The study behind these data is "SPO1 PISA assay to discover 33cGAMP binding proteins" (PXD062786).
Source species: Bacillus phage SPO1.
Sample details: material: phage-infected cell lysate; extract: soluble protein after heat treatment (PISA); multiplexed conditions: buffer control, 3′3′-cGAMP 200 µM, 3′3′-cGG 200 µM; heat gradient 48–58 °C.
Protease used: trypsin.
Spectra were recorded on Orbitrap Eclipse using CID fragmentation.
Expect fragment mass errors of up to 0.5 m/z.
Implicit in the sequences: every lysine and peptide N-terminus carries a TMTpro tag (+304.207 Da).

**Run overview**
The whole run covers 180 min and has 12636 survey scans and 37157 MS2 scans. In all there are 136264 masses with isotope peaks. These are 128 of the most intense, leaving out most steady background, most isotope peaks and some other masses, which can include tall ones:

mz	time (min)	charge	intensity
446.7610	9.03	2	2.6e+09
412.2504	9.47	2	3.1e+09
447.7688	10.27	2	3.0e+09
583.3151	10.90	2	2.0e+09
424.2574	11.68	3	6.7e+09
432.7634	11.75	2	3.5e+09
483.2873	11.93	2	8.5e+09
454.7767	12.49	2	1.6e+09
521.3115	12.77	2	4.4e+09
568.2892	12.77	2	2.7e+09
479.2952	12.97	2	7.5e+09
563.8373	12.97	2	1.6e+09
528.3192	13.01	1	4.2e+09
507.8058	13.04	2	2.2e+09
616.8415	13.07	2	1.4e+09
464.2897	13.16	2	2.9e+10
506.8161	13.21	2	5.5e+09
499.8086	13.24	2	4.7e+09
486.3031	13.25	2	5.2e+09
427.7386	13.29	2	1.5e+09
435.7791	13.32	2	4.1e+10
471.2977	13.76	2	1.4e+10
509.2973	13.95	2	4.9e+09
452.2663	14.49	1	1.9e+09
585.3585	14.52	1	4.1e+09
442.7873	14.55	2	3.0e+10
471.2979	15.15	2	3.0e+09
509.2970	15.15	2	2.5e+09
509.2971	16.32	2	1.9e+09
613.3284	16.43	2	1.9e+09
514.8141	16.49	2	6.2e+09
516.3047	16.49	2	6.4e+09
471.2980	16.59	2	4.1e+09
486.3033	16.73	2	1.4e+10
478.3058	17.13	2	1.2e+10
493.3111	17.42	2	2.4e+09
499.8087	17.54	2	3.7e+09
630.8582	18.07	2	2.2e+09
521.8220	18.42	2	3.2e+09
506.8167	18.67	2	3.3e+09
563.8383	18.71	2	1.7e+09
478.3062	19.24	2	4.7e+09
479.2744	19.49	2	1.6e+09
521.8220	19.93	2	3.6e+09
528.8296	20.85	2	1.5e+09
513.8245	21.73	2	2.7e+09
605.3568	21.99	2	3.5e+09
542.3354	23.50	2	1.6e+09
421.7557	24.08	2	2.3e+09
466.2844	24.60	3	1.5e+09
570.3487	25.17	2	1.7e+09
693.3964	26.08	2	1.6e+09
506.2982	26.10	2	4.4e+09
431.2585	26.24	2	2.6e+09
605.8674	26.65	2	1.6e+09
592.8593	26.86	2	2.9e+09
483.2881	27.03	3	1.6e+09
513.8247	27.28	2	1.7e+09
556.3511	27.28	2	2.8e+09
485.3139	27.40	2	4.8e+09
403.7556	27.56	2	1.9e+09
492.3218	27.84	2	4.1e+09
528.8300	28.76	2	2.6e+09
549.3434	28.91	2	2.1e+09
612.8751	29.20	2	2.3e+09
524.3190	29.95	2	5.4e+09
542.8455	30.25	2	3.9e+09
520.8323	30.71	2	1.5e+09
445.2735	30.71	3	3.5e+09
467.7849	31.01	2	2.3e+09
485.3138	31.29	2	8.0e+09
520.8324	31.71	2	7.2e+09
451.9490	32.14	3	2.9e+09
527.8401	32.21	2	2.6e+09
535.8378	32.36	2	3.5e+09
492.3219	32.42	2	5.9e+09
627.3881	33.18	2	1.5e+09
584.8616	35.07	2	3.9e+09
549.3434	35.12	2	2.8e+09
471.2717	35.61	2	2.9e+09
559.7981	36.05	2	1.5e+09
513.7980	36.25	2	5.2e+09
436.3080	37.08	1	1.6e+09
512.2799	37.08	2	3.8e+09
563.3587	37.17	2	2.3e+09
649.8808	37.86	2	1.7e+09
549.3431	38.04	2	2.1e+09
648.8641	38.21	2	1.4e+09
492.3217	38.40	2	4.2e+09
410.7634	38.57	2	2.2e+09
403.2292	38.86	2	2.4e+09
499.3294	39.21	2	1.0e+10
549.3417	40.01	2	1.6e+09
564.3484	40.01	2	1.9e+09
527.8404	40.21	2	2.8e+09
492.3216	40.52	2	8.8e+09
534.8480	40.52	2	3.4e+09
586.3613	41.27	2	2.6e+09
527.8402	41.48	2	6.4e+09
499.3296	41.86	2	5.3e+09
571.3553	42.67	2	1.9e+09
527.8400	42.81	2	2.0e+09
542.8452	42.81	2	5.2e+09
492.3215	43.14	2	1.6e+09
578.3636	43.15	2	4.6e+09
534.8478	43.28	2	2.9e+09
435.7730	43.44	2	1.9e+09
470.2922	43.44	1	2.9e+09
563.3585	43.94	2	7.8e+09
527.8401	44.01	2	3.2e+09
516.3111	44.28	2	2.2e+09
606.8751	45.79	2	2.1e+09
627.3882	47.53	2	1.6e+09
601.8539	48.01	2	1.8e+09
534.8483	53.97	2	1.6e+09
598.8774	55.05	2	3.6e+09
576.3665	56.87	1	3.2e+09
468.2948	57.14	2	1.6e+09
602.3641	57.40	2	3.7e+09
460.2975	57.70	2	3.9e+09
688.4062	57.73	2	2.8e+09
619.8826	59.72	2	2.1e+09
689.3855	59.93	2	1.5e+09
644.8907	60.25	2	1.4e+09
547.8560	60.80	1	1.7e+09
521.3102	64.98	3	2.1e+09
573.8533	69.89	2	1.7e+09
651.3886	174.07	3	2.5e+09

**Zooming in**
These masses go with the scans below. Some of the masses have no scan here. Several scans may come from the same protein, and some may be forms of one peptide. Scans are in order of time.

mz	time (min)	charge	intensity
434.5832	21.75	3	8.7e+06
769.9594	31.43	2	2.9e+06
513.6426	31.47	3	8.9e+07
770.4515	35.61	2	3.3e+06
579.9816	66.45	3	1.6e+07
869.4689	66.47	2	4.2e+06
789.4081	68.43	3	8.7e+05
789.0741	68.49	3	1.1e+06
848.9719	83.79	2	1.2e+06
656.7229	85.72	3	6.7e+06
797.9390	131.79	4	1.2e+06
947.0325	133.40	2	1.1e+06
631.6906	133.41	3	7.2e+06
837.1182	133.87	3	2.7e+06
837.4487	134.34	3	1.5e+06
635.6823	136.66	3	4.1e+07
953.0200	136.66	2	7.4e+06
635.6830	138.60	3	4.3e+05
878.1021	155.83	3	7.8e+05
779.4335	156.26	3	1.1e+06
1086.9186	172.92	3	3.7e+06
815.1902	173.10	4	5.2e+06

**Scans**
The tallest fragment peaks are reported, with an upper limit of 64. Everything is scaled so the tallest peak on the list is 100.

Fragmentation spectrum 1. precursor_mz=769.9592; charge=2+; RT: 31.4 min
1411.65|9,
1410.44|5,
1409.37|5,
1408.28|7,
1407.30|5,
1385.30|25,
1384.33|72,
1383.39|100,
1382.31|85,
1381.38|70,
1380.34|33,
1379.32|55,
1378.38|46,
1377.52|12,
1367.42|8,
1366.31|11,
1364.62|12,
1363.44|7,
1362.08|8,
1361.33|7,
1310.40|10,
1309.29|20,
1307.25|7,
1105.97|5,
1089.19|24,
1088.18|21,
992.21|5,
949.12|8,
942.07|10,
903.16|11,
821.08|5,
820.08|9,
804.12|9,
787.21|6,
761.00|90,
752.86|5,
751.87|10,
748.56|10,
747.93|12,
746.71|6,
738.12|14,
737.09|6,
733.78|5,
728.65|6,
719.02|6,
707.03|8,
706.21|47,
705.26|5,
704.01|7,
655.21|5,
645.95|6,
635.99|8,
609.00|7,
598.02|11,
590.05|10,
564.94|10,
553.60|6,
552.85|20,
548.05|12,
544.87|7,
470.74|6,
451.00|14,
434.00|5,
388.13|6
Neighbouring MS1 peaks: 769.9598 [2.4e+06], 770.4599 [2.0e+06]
Ions assigned:
- y1, 451.00
- y2, 564.94
- y3, 635.99
- y5, 820.08
- y6, 949.12
- b2, 590.05
- b3, 719.02
- b5, 903.16
- b7, 1088.18
- y2-NH3, 548.05
- a4, 804.12
- p-H2O^2, 761.00
- y5 13C, 821.08
Possible peptides:
#1 EREIAANK (almost certain)

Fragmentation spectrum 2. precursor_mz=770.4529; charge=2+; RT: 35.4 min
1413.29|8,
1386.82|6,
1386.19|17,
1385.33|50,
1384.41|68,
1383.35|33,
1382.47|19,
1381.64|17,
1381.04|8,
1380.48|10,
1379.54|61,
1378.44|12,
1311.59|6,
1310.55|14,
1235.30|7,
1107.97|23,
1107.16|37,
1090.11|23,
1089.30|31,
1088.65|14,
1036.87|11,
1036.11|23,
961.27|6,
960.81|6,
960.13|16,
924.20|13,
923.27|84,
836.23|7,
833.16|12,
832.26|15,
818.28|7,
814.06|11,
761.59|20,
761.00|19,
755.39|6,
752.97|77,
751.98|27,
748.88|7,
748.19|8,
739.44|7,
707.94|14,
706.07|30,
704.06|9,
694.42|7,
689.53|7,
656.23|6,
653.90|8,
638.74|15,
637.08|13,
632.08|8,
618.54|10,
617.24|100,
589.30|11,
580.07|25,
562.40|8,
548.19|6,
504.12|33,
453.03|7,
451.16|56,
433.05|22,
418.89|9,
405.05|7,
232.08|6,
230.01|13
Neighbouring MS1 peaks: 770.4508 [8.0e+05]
Ions assigned:
- y1, 451.16
- y2, 580.07
- y4, 836.23
- y4^2, 418.89
- y5, 923.27
- y7, 1107.16
- b1, 433.05
- b2, 504.12
- b3, 617.24
- b4, 704.06
- b5, 832.26
- b6, 960.13
- b7, 1089.30
- y4-H2O, 818.28
- y5-H2O^2, 453.03
- a1, 405.05
- a3, 589.30
- p-H2O^2, 761.00
- y5 13C, 924.20
- b7 13C, 1090.11
- y7 13C, 1107.97
Possible peptides:
#1 QAISQQEK (almost certain)

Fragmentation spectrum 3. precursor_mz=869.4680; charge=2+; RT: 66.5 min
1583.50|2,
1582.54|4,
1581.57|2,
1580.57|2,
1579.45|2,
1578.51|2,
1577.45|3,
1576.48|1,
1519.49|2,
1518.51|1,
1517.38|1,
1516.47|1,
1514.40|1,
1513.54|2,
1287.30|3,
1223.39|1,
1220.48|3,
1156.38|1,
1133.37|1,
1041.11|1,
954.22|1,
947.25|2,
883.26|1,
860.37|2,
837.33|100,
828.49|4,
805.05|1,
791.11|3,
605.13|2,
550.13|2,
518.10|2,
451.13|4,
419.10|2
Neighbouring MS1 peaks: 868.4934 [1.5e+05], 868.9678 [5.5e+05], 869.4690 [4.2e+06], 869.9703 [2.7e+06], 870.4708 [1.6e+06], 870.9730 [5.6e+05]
Ions assigned:
- y1, 451.13
- y8, 1220.48
- b2, 518.10
- b5, 791.11
- b9, 1287.30
Possible peptides:
#1 NVSGEYSM[Oxidation]VK (highly likely)

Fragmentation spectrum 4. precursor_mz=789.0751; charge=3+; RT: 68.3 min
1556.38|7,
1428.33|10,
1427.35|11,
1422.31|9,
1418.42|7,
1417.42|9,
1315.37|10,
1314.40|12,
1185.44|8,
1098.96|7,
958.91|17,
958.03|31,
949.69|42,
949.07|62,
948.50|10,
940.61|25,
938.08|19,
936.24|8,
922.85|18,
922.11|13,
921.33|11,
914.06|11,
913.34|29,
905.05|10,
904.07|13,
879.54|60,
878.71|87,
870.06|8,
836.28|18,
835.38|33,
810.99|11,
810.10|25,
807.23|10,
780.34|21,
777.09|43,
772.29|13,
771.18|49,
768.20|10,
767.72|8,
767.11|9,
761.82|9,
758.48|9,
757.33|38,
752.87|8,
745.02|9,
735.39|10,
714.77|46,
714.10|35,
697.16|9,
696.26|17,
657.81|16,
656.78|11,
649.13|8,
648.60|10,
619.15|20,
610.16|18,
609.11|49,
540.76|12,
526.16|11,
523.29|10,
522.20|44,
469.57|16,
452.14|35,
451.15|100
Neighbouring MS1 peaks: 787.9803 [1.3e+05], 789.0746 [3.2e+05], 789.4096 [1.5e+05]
Ions assigned:
- y1, 451.15
- y2, 522.20
- y3, 609.11
- y4, 696.26
- y6^2, 469.57
- y7^2, 526.16
- b3, 619.15
- b9, 1185.44
- b10, 1314.40
- b10^2, 657.81
- b11^2, 714.77
- b13^2, 835.38
- b14^2, 878.71
- b15^2, 922.11
- b16^2, 958.03
- y6-NH3, 921.33
- y13-H2O^2, 807.23
- b8-H2O^2, 540.76
- b10-H2O^2, 648.60
- b15-H2O^2, 913.34
- y1 13C, 452.14
- y2 13C, 523.29
- y3 13C, 610.16
- y4 13C, 697.16
- b10 13C, 1315.37
Possible peptides:
#1 QSVDGGSYSEIQNSSAK (almost certain)

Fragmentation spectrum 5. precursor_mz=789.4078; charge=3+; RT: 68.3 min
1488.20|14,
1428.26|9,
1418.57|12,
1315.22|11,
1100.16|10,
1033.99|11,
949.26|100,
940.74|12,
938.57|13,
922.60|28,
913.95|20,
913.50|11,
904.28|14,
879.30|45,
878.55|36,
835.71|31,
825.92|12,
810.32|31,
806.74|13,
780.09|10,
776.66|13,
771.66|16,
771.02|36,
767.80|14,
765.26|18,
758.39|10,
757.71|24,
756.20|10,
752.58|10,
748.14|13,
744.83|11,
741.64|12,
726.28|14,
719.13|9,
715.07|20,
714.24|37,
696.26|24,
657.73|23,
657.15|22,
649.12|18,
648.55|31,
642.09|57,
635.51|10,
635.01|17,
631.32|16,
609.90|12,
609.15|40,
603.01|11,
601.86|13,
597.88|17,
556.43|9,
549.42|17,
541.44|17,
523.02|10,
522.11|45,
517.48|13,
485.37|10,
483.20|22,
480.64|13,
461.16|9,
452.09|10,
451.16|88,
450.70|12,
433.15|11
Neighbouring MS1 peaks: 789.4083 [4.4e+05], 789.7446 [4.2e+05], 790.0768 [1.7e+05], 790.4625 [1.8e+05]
Ions assigned:
- y1, 451.16
- y2, 522.11
- y3, 609.15
- y4, 696.26
- y5, 810.32
- b1, 433.15
- b10^2, 657.73
- b11^2, 714.24
- b13^2, 835.71
- b14^2, 879.30
- b10-H2O^2, 648.55
- b15-H2O^2, 913.50
- y1 13C, 452.09
- y2 13C, 523.02
Possible peptides:
#1 QSVDGGSYSEIQNSSAK isolated at M+1 (highly likely)

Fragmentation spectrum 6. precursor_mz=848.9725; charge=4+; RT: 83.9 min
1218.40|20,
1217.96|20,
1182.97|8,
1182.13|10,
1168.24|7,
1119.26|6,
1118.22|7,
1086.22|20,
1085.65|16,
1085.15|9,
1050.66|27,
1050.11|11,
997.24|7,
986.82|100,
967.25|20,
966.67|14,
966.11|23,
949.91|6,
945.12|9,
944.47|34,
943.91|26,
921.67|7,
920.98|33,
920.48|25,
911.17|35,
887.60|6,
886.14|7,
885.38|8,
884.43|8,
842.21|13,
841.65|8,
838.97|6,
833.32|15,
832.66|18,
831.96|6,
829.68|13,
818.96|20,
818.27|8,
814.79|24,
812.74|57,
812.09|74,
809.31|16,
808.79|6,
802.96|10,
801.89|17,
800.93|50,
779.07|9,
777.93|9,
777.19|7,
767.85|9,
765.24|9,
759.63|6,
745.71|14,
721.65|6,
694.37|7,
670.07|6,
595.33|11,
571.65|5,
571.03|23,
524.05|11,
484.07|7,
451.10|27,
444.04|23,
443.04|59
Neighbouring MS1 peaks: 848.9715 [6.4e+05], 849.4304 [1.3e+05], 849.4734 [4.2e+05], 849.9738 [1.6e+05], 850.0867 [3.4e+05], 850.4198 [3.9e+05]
Ions assigned: -
Possible peptides: unassigned

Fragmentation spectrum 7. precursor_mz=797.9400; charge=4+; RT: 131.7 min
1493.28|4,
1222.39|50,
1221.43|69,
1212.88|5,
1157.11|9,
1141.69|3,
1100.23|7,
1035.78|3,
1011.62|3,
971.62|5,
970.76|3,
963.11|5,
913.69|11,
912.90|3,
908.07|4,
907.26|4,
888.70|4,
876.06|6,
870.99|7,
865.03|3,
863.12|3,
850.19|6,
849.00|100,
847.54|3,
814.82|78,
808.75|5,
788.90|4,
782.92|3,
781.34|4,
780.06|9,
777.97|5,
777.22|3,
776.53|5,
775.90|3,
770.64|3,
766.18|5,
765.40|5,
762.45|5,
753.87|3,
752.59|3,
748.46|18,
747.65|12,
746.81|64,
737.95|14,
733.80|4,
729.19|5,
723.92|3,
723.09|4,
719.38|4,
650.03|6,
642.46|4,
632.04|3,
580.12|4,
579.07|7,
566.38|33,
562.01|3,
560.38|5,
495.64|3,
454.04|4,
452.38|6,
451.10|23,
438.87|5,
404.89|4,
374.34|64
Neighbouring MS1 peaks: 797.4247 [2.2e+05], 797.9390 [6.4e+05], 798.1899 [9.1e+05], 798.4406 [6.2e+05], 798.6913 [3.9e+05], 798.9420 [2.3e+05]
Ions assigned:
- y1, 451.10
- y2, 579.07
- y4^2, 374.34
- y10^2, 746.81
- y11^2, 963.11
- b6, 907.26
- b10^2, 849.00
- b15^2, 1157.11
- b16^2, 1221.43
- y4-H2O, 729.19
- y10-H2O^2, 737.95
Possible peptides:
#1 GIYVAVNDQKPFEENEPAQK (almost certain)

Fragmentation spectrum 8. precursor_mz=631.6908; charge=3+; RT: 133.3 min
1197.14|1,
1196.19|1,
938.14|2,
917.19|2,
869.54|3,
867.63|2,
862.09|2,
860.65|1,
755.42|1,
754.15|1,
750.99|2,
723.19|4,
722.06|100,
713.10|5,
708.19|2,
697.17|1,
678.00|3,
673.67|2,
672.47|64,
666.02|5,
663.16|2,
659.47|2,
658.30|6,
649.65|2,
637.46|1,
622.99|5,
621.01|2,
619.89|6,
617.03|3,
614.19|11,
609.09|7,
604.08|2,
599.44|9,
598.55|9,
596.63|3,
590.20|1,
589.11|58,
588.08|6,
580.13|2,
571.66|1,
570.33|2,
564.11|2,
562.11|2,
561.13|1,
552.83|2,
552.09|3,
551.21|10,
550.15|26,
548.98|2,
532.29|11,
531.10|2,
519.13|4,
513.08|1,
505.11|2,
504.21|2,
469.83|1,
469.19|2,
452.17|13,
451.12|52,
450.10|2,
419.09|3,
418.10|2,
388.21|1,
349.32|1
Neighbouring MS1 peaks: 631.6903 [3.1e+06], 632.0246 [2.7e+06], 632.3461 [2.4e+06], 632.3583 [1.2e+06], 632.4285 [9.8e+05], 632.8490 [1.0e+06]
Ions assigned:
- y1, 451.12
- y2, 550.15
- b3, 588.08
- b6^2, 469.19
- b9^2, 598.55
- b10^2, 672.47
- b11^2, 722.06
- y2-H2O, 532.29
- y1 13C, 452.17
- y2 13C, 551.21
Possible peptides:
#1 ALVYGESDGFVK (almost certain)

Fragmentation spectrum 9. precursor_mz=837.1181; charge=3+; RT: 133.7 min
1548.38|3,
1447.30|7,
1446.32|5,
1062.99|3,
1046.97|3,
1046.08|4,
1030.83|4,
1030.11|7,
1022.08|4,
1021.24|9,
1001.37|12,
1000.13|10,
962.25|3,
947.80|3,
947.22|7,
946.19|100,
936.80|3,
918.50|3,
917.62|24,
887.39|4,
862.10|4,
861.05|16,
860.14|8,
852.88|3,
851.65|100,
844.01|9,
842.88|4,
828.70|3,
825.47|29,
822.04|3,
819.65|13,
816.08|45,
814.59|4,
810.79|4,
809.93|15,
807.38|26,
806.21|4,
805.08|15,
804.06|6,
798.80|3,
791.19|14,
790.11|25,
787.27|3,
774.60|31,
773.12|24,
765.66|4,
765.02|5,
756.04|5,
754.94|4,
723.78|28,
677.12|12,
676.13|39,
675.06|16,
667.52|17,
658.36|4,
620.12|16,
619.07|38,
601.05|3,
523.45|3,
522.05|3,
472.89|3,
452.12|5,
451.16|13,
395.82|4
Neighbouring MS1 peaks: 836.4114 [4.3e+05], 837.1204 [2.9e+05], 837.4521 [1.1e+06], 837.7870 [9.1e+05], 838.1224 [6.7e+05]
Ions assigned:
- y1, 451.16
- y2, 522.05
- y3, 619.07
- y4, 676.13
- y5, 790.11
- y6, 861.05
- y7, 962.25
- b3, 675.06
- b6, 1000.13
- b9^2, 667.52
- b10, 1446.32
- b10^2, 723.78
- b11^2, 774.60
- b15^2, 946.19
- y3-H2O, 601.05
- y5-NH3, 773.12
- b12-H2O^2, 816.08
- b15-H2O^2, 936.80
- y15^2 or b14^2, 917.62
- b17-H2O^2 or b17-NH3^2, 1021.24
- y1 13C, 452.12
- y3 13C, 620.12
- y4 13C, 677.12
- y5 13C, 791.19
- y6 13C, 862.10
Possible peptides:
#1 EQLPDIGEM[Oxidation]ITTANGPAK (almost certain)

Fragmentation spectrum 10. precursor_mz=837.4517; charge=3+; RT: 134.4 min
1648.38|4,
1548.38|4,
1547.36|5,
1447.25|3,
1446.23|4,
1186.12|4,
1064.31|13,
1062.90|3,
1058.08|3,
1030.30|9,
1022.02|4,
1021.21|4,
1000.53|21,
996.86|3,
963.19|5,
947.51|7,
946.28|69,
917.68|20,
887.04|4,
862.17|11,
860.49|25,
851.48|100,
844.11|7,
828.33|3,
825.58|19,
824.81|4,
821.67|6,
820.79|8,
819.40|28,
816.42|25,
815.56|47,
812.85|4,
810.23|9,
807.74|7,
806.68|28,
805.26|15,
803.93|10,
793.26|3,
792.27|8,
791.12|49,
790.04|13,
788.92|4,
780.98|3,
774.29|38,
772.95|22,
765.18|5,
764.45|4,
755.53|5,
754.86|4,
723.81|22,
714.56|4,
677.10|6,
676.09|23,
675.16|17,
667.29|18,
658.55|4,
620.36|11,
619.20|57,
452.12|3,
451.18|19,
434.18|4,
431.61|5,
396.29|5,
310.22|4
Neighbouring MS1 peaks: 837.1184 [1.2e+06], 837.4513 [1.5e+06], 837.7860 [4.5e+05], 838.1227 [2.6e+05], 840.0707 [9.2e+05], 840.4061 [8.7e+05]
Relative to scan 9, the neutral mass is about 1.00 Da heavier. Shared peaks include that scan's b6, b9^2, b10^2, b11^2, b15^2, y1, y3 and y4.
Ions assigned:
- y1, 451.18
- y3, 619.20
- y3^2, 310.22
- y4, 676.09
- y5, 791.12
- y5^2, 396.29
- y6, 862.17
- y6^2, 431.61
- y7, 963.19
- y8, 1064.31
- y12^2, 755.53
- b3, 675.16
- b6, 1000.53
- b9^2, 667.29
- b10^2, 723.81
- b11^2, 774.29
- b12^2, 824.81
- b13^2, 860.49
- b14^2, 917.68
- b15^2, 946.28
- b11-H2O^2, 765.18
- b12-H2O^2, 815.56
- b13-H2O^2, 851.48
- y1 13C, 452.12
- y3 13C, 620.36
- y4 13C, 677.10
- y5 13C, 792.27
Possible peptides:
#1 EQLPDIGEM[Oxidation]ITTAN[Deamidated]GPAK (highly likely)

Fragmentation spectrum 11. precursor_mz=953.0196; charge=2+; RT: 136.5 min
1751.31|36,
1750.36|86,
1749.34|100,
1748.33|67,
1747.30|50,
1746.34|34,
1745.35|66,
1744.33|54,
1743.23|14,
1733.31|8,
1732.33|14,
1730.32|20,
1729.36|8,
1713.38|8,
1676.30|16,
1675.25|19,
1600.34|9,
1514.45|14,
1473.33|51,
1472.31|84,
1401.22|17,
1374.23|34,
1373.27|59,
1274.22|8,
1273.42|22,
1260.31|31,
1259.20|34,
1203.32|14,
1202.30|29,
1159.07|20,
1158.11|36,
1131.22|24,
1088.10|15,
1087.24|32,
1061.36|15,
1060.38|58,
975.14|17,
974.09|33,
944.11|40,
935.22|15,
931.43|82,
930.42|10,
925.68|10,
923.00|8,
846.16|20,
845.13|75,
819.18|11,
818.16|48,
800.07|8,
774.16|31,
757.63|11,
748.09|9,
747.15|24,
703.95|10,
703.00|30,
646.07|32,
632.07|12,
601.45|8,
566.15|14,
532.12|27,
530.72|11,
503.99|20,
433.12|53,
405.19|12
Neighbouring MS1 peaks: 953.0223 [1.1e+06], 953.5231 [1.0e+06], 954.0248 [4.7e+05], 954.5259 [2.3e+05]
Ions assigned:
- y5, 632.07
- y6, 703.00
- y7, 774.16
- y8, 845.13
- y9, 974.09
- y10, 1087.24
- y11, 1158.11
- y12, 1259.20
- y13, 1373.27
- y14, 1472.31
- b1, 433.12
- b2, 532.12
- b3, 646.07
- b4, 747.15
- b5, 818.16
- b6, 931.43
- b7, 1060.38
- b8, 1131.22
- b9, 1202.30
- b10, 1273.42
- b12, 1514.45
- b5-H2O, 800.07
- y4 or a2, 503.99
- p-H2O^2, 944.11
- y6 13C, 703.95
- b4 13C, 748.09
- b5 13C, 819.18
- y8 13C, 846.16
- y9 13C, 975.14
- b7 13C, 1061.36
- y10 13C, 1088.10
- y11 13C, 1159.07
- b9 13C, 1203.32
- y12 13C, 1260.31
- y13 13C, 1374.23
- y14 13C, 1473.33
Possible peptides:
#1 QVNTALEAAAQLSER (almost certain)

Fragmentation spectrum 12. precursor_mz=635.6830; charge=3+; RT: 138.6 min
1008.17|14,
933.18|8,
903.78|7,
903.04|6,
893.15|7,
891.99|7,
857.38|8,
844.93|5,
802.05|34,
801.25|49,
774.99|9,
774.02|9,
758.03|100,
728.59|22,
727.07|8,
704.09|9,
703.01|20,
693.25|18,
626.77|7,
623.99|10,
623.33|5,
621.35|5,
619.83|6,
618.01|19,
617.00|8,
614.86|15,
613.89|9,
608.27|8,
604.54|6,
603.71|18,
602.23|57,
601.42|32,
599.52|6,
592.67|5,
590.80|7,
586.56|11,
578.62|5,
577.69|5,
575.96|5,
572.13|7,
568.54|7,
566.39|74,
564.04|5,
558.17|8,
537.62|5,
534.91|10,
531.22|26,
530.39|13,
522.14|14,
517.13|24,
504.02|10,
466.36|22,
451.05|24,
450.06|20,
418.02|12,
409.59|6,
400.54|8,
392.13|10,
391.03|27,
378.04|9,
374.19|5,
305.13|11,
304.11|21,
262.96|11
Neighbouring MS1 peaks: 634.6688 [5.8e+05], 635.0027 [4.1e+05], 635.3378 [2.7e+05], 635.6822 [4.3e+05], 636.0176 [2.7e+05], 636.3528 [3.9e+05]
Ions assigned:
- y2, 304.11
- y3, 391.03
- y4, 504.02
- y6, 703.01
- b7^2, 531.22
- b8^2, 566.39
- b9^2, 602.23
- b12^2, 758.03
- b13^2, 801.25
- b9-H2O^2, 592.67
- y3 13C, 392.13
- y6 13C, 704.09
Possible peptides:
#1 QVNTALEAAAQLSER (highly likely)

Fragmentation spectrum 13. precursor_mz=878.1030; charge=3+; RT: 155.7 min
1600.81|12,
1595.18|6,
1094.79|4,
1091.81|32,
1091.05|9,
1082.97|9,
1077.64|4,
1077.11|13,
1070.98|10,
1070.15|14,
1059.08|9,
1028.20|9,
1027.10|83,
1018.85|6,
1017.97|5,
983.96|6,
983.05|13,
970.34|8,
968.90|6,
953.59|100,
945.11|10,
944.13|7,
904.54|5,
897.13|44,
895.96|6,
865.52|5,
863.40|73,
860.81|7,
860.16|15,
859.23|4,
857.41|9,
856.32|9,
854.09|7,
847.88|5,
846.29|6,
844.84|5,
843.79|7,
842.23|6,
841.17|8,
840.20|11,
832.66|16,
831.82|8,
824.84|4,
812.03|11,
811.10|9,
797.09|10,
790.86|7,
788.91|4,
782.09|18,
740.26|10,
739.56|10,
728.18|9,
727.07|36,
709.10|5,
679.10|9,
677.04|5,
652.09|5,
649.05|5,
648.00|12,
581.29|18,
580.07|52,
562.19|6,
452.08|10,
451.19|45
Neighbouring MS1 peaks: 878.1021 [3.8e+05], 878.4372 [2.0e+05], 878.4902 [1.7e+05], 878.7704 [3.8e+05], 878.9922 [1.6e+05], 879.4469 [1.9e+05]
Ions assigned:
- y1, 451.19
- y2, 580.07
- y3, 727.07
- y4, 840.20
- y10^2, 782.09
- b3, 648.00
- b4, 811.10
- b6, 983.05
- b7, 1070.15
- b11^2, 797.09
- b12^2, 832.66
- b13^2, 897.13
- b14^2, 953.59
- b15^2, 1027.10
- b16^2, 1091.81
- y2-H2O, 562.19
- y3-H2O, 709.10
- b14-H2O^2, 944.13
- y1 13C, 452.08
- b3 13C, 649.05
- y3 13C, 728.18
- b6 13C, 983.96
- b7 13C, 1070.98
Possible peptides:
#1 ETIYGDSPYDM[Oxidation]AELFEK (almost certain)

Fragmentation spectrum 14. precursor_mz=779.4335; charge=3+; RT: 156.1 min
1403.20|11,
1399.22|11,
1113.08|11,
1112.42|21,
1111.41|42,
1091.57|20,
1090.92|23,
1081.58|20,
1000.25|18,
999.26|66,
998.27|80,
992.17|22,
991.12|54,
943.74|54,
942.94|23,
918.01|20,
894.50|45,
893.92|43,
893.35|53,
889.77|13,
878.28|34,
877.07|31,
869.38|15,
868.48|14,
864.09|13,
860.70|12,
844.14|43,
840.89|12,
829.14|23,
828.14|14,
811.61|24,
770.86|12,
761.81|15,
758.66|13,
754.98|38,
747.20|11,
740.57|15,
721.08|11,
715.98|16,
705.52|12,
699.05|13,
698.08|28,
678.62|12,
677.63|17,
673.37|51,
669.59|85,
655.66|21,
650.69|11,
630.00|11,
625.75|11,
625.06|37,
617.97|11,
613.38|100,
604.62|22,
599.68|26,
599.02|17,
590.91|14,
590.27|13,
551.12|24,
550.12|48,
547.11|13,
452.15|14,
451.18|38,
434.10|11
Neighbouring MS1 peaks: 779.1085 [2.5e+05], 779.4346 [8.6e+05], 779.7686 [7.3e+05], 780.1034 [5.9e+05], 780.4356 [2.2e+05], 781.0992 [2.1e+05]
Ions assigned:
- y7, 828.14
- y9, 998.27
- y10, 1111.41
- y11^2, 625.06
- y12^2, 673.37
- b1, 434.10
- b2, 547.11
- b3, 617.97
- b6, 877.07
- b7, 991.12
- b9^2, 613.38
- b10^2, 669.59
- b12^2, 754.98
- b13^2, 811.61
- b14^2, 868.48
- b15^2, 918.01
- b18^2, 1081.58
- b11^2 or y6-NH3, 698.08
- b7 13C, 992.17
- y10 13C, 1112.42
Possible peptides:
#1 EIAGSDNPHLGLLNVVVER (almost certain)

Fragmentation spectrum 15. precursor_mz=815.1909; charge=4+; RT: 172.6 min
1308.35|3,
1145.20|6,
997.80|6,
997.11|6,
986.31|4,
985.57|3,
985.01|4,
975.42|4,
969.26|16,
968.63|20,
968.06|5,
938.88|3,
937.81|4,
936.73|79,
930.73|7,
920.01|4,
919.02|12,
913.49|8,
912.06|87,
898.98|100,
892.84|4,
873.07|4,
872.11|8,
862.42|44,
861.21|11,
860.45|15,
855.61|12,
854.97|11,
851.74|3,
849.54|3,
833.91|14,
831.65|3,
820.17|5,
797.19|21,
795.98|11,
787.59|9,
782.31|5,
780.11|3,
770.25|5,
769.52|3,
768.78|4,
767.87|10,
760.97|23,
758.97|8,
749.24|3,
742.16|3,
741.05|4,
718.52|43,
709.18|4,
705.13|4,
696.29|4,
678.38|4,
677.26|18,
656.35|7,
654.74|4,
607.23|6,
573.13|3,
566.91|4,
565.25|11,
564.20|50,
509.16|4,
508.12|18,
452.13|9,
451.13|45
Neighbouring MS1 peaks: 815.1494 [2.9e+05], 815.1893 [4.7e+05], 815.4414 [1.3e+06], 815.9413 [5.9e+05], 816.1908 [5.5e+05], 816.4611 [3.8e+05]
Ions assigned:
- y1, 451.13
- y2, 564.20
- y3, 677.26
- y5, 849.54
- y11^2, 718.52
- y12^2, 767.87
- y14^2, 860.45
- y16^2, 975.42
- b12^2, 833.91
- b13^2, 862.42
- b14^2, 912.06
- y1 13C, 452.13
- y2 13C, 565.25
- y3 13C, 678.38
Possible peptides:
#1 LDVSTPEVYTEQGVPVM[Oxidation]ADGTAIIK (highly likely)

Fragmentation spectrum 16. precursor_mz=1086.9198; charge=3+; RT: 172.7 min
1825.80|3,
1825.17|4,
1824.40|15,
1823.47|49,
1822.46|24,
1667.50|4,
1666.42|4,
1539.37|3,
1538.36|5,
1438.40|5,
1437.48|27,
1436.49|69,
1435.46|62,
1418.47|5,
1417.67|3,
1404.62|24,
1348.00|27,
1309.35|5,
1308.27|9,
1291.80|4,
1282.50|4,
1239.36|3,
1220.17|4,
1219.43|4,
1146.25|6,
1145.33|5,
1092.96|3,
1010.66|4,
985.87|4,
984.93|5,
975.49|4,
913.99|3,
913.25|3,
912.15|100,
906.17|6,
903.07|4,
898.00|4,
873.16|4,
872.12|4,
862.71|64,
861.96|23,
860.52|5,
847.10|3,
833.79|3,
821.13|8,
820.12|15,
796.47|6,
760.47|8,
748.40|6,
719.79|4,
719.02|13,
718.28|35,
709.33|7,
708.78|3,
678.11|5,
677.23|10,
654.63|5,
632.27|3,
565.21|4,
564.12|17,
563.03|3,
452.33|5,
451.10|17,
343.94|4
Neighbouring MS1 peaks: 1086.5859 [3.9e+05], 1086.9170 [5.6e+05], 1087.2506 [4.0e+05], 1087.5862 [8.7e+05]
Ions assigned:
- y1, 451.10
- y2, 564.12
- y3, 677.23
- y4, 748.40
- y6, 906.17
- y9, 1239.36
- y11, 1435.46
- y11^2, 718.28
- y13^2, 796.47
- y16^2, 975.49
- y20^2, 1219.43
- b3, 632.27
- b4, 719.02
- b5, 820.12
- b8, 1145.33
- b9, 1308.27
- b11, 1538.36
- b12, 1666.42
- b12^2, 833.79
- b13^2, 862.71
- b14, 1822.46
- b14^2, 912.15
- b23^2, 1348.00
- b24^2, 1404.62
- y11-NH3, 1418.47
- y2 13C, 565.21
- y3 13C, 678.11
- b5 13C, 821.13
- b9 13C, 1309.35
- y11 13C, 1436.49
- b11 13C, 1539.37
- b12 13C, 1667.50
Possible peptides:
#1 LDVSTPEVYTEQGVPVM[Oxidation]ADGTAIIK isolated at M+1 (highly likely)

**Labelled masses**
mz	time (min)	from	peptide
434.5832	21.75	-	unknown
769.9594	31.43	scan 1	EREIAANK
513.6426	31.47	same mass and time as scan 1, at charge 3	EREIAANK
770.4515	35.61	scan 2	QAISQQEK
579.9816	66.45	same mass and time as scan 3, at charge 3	NVSGEYSM[Oxidation]VK
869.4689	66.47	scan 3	NVSGEYSM[Oxidation]VK
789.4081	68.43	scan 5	QSVDGGSYSEIQNSSAK isolated at M+1
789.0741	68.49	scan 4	QSVDGGSYSEIQNSSAK
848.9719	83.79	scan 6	unknown
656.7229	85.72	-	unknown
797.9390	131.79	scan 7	GIYVAVNDQKPFEENEPAQK
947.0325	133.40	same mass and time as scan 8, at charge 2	ALVYGESDGFVK
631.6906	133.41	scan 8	ALVYGESDGFVK
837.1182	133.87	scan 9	EQLPDIGEM[Oxidation]ITTANGPAK
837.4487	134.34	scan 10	EQLPDIGEM[Oxidation]ITTAN[Deamidated]GPAK
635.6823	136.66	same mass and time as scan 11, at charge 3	QVNTALEAAAQLSER
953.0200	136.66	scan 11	QVNTALEAAAQLSER
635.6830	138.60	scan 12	QVNTALEAAAQLSER
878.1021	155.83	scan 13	ETIYGDSPYDM[Oxidation]AELFEK
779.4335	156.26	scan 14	EIAGSDNPHLGLLNVVVER
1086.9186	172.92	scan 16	LDVSTPEVYTEQGVPVM[Oxidation]ADGTAIIK isolated at M+1
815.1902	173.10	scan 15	LDVSTPEVYTEQGVPVM[Oxidation]ADGTAIIK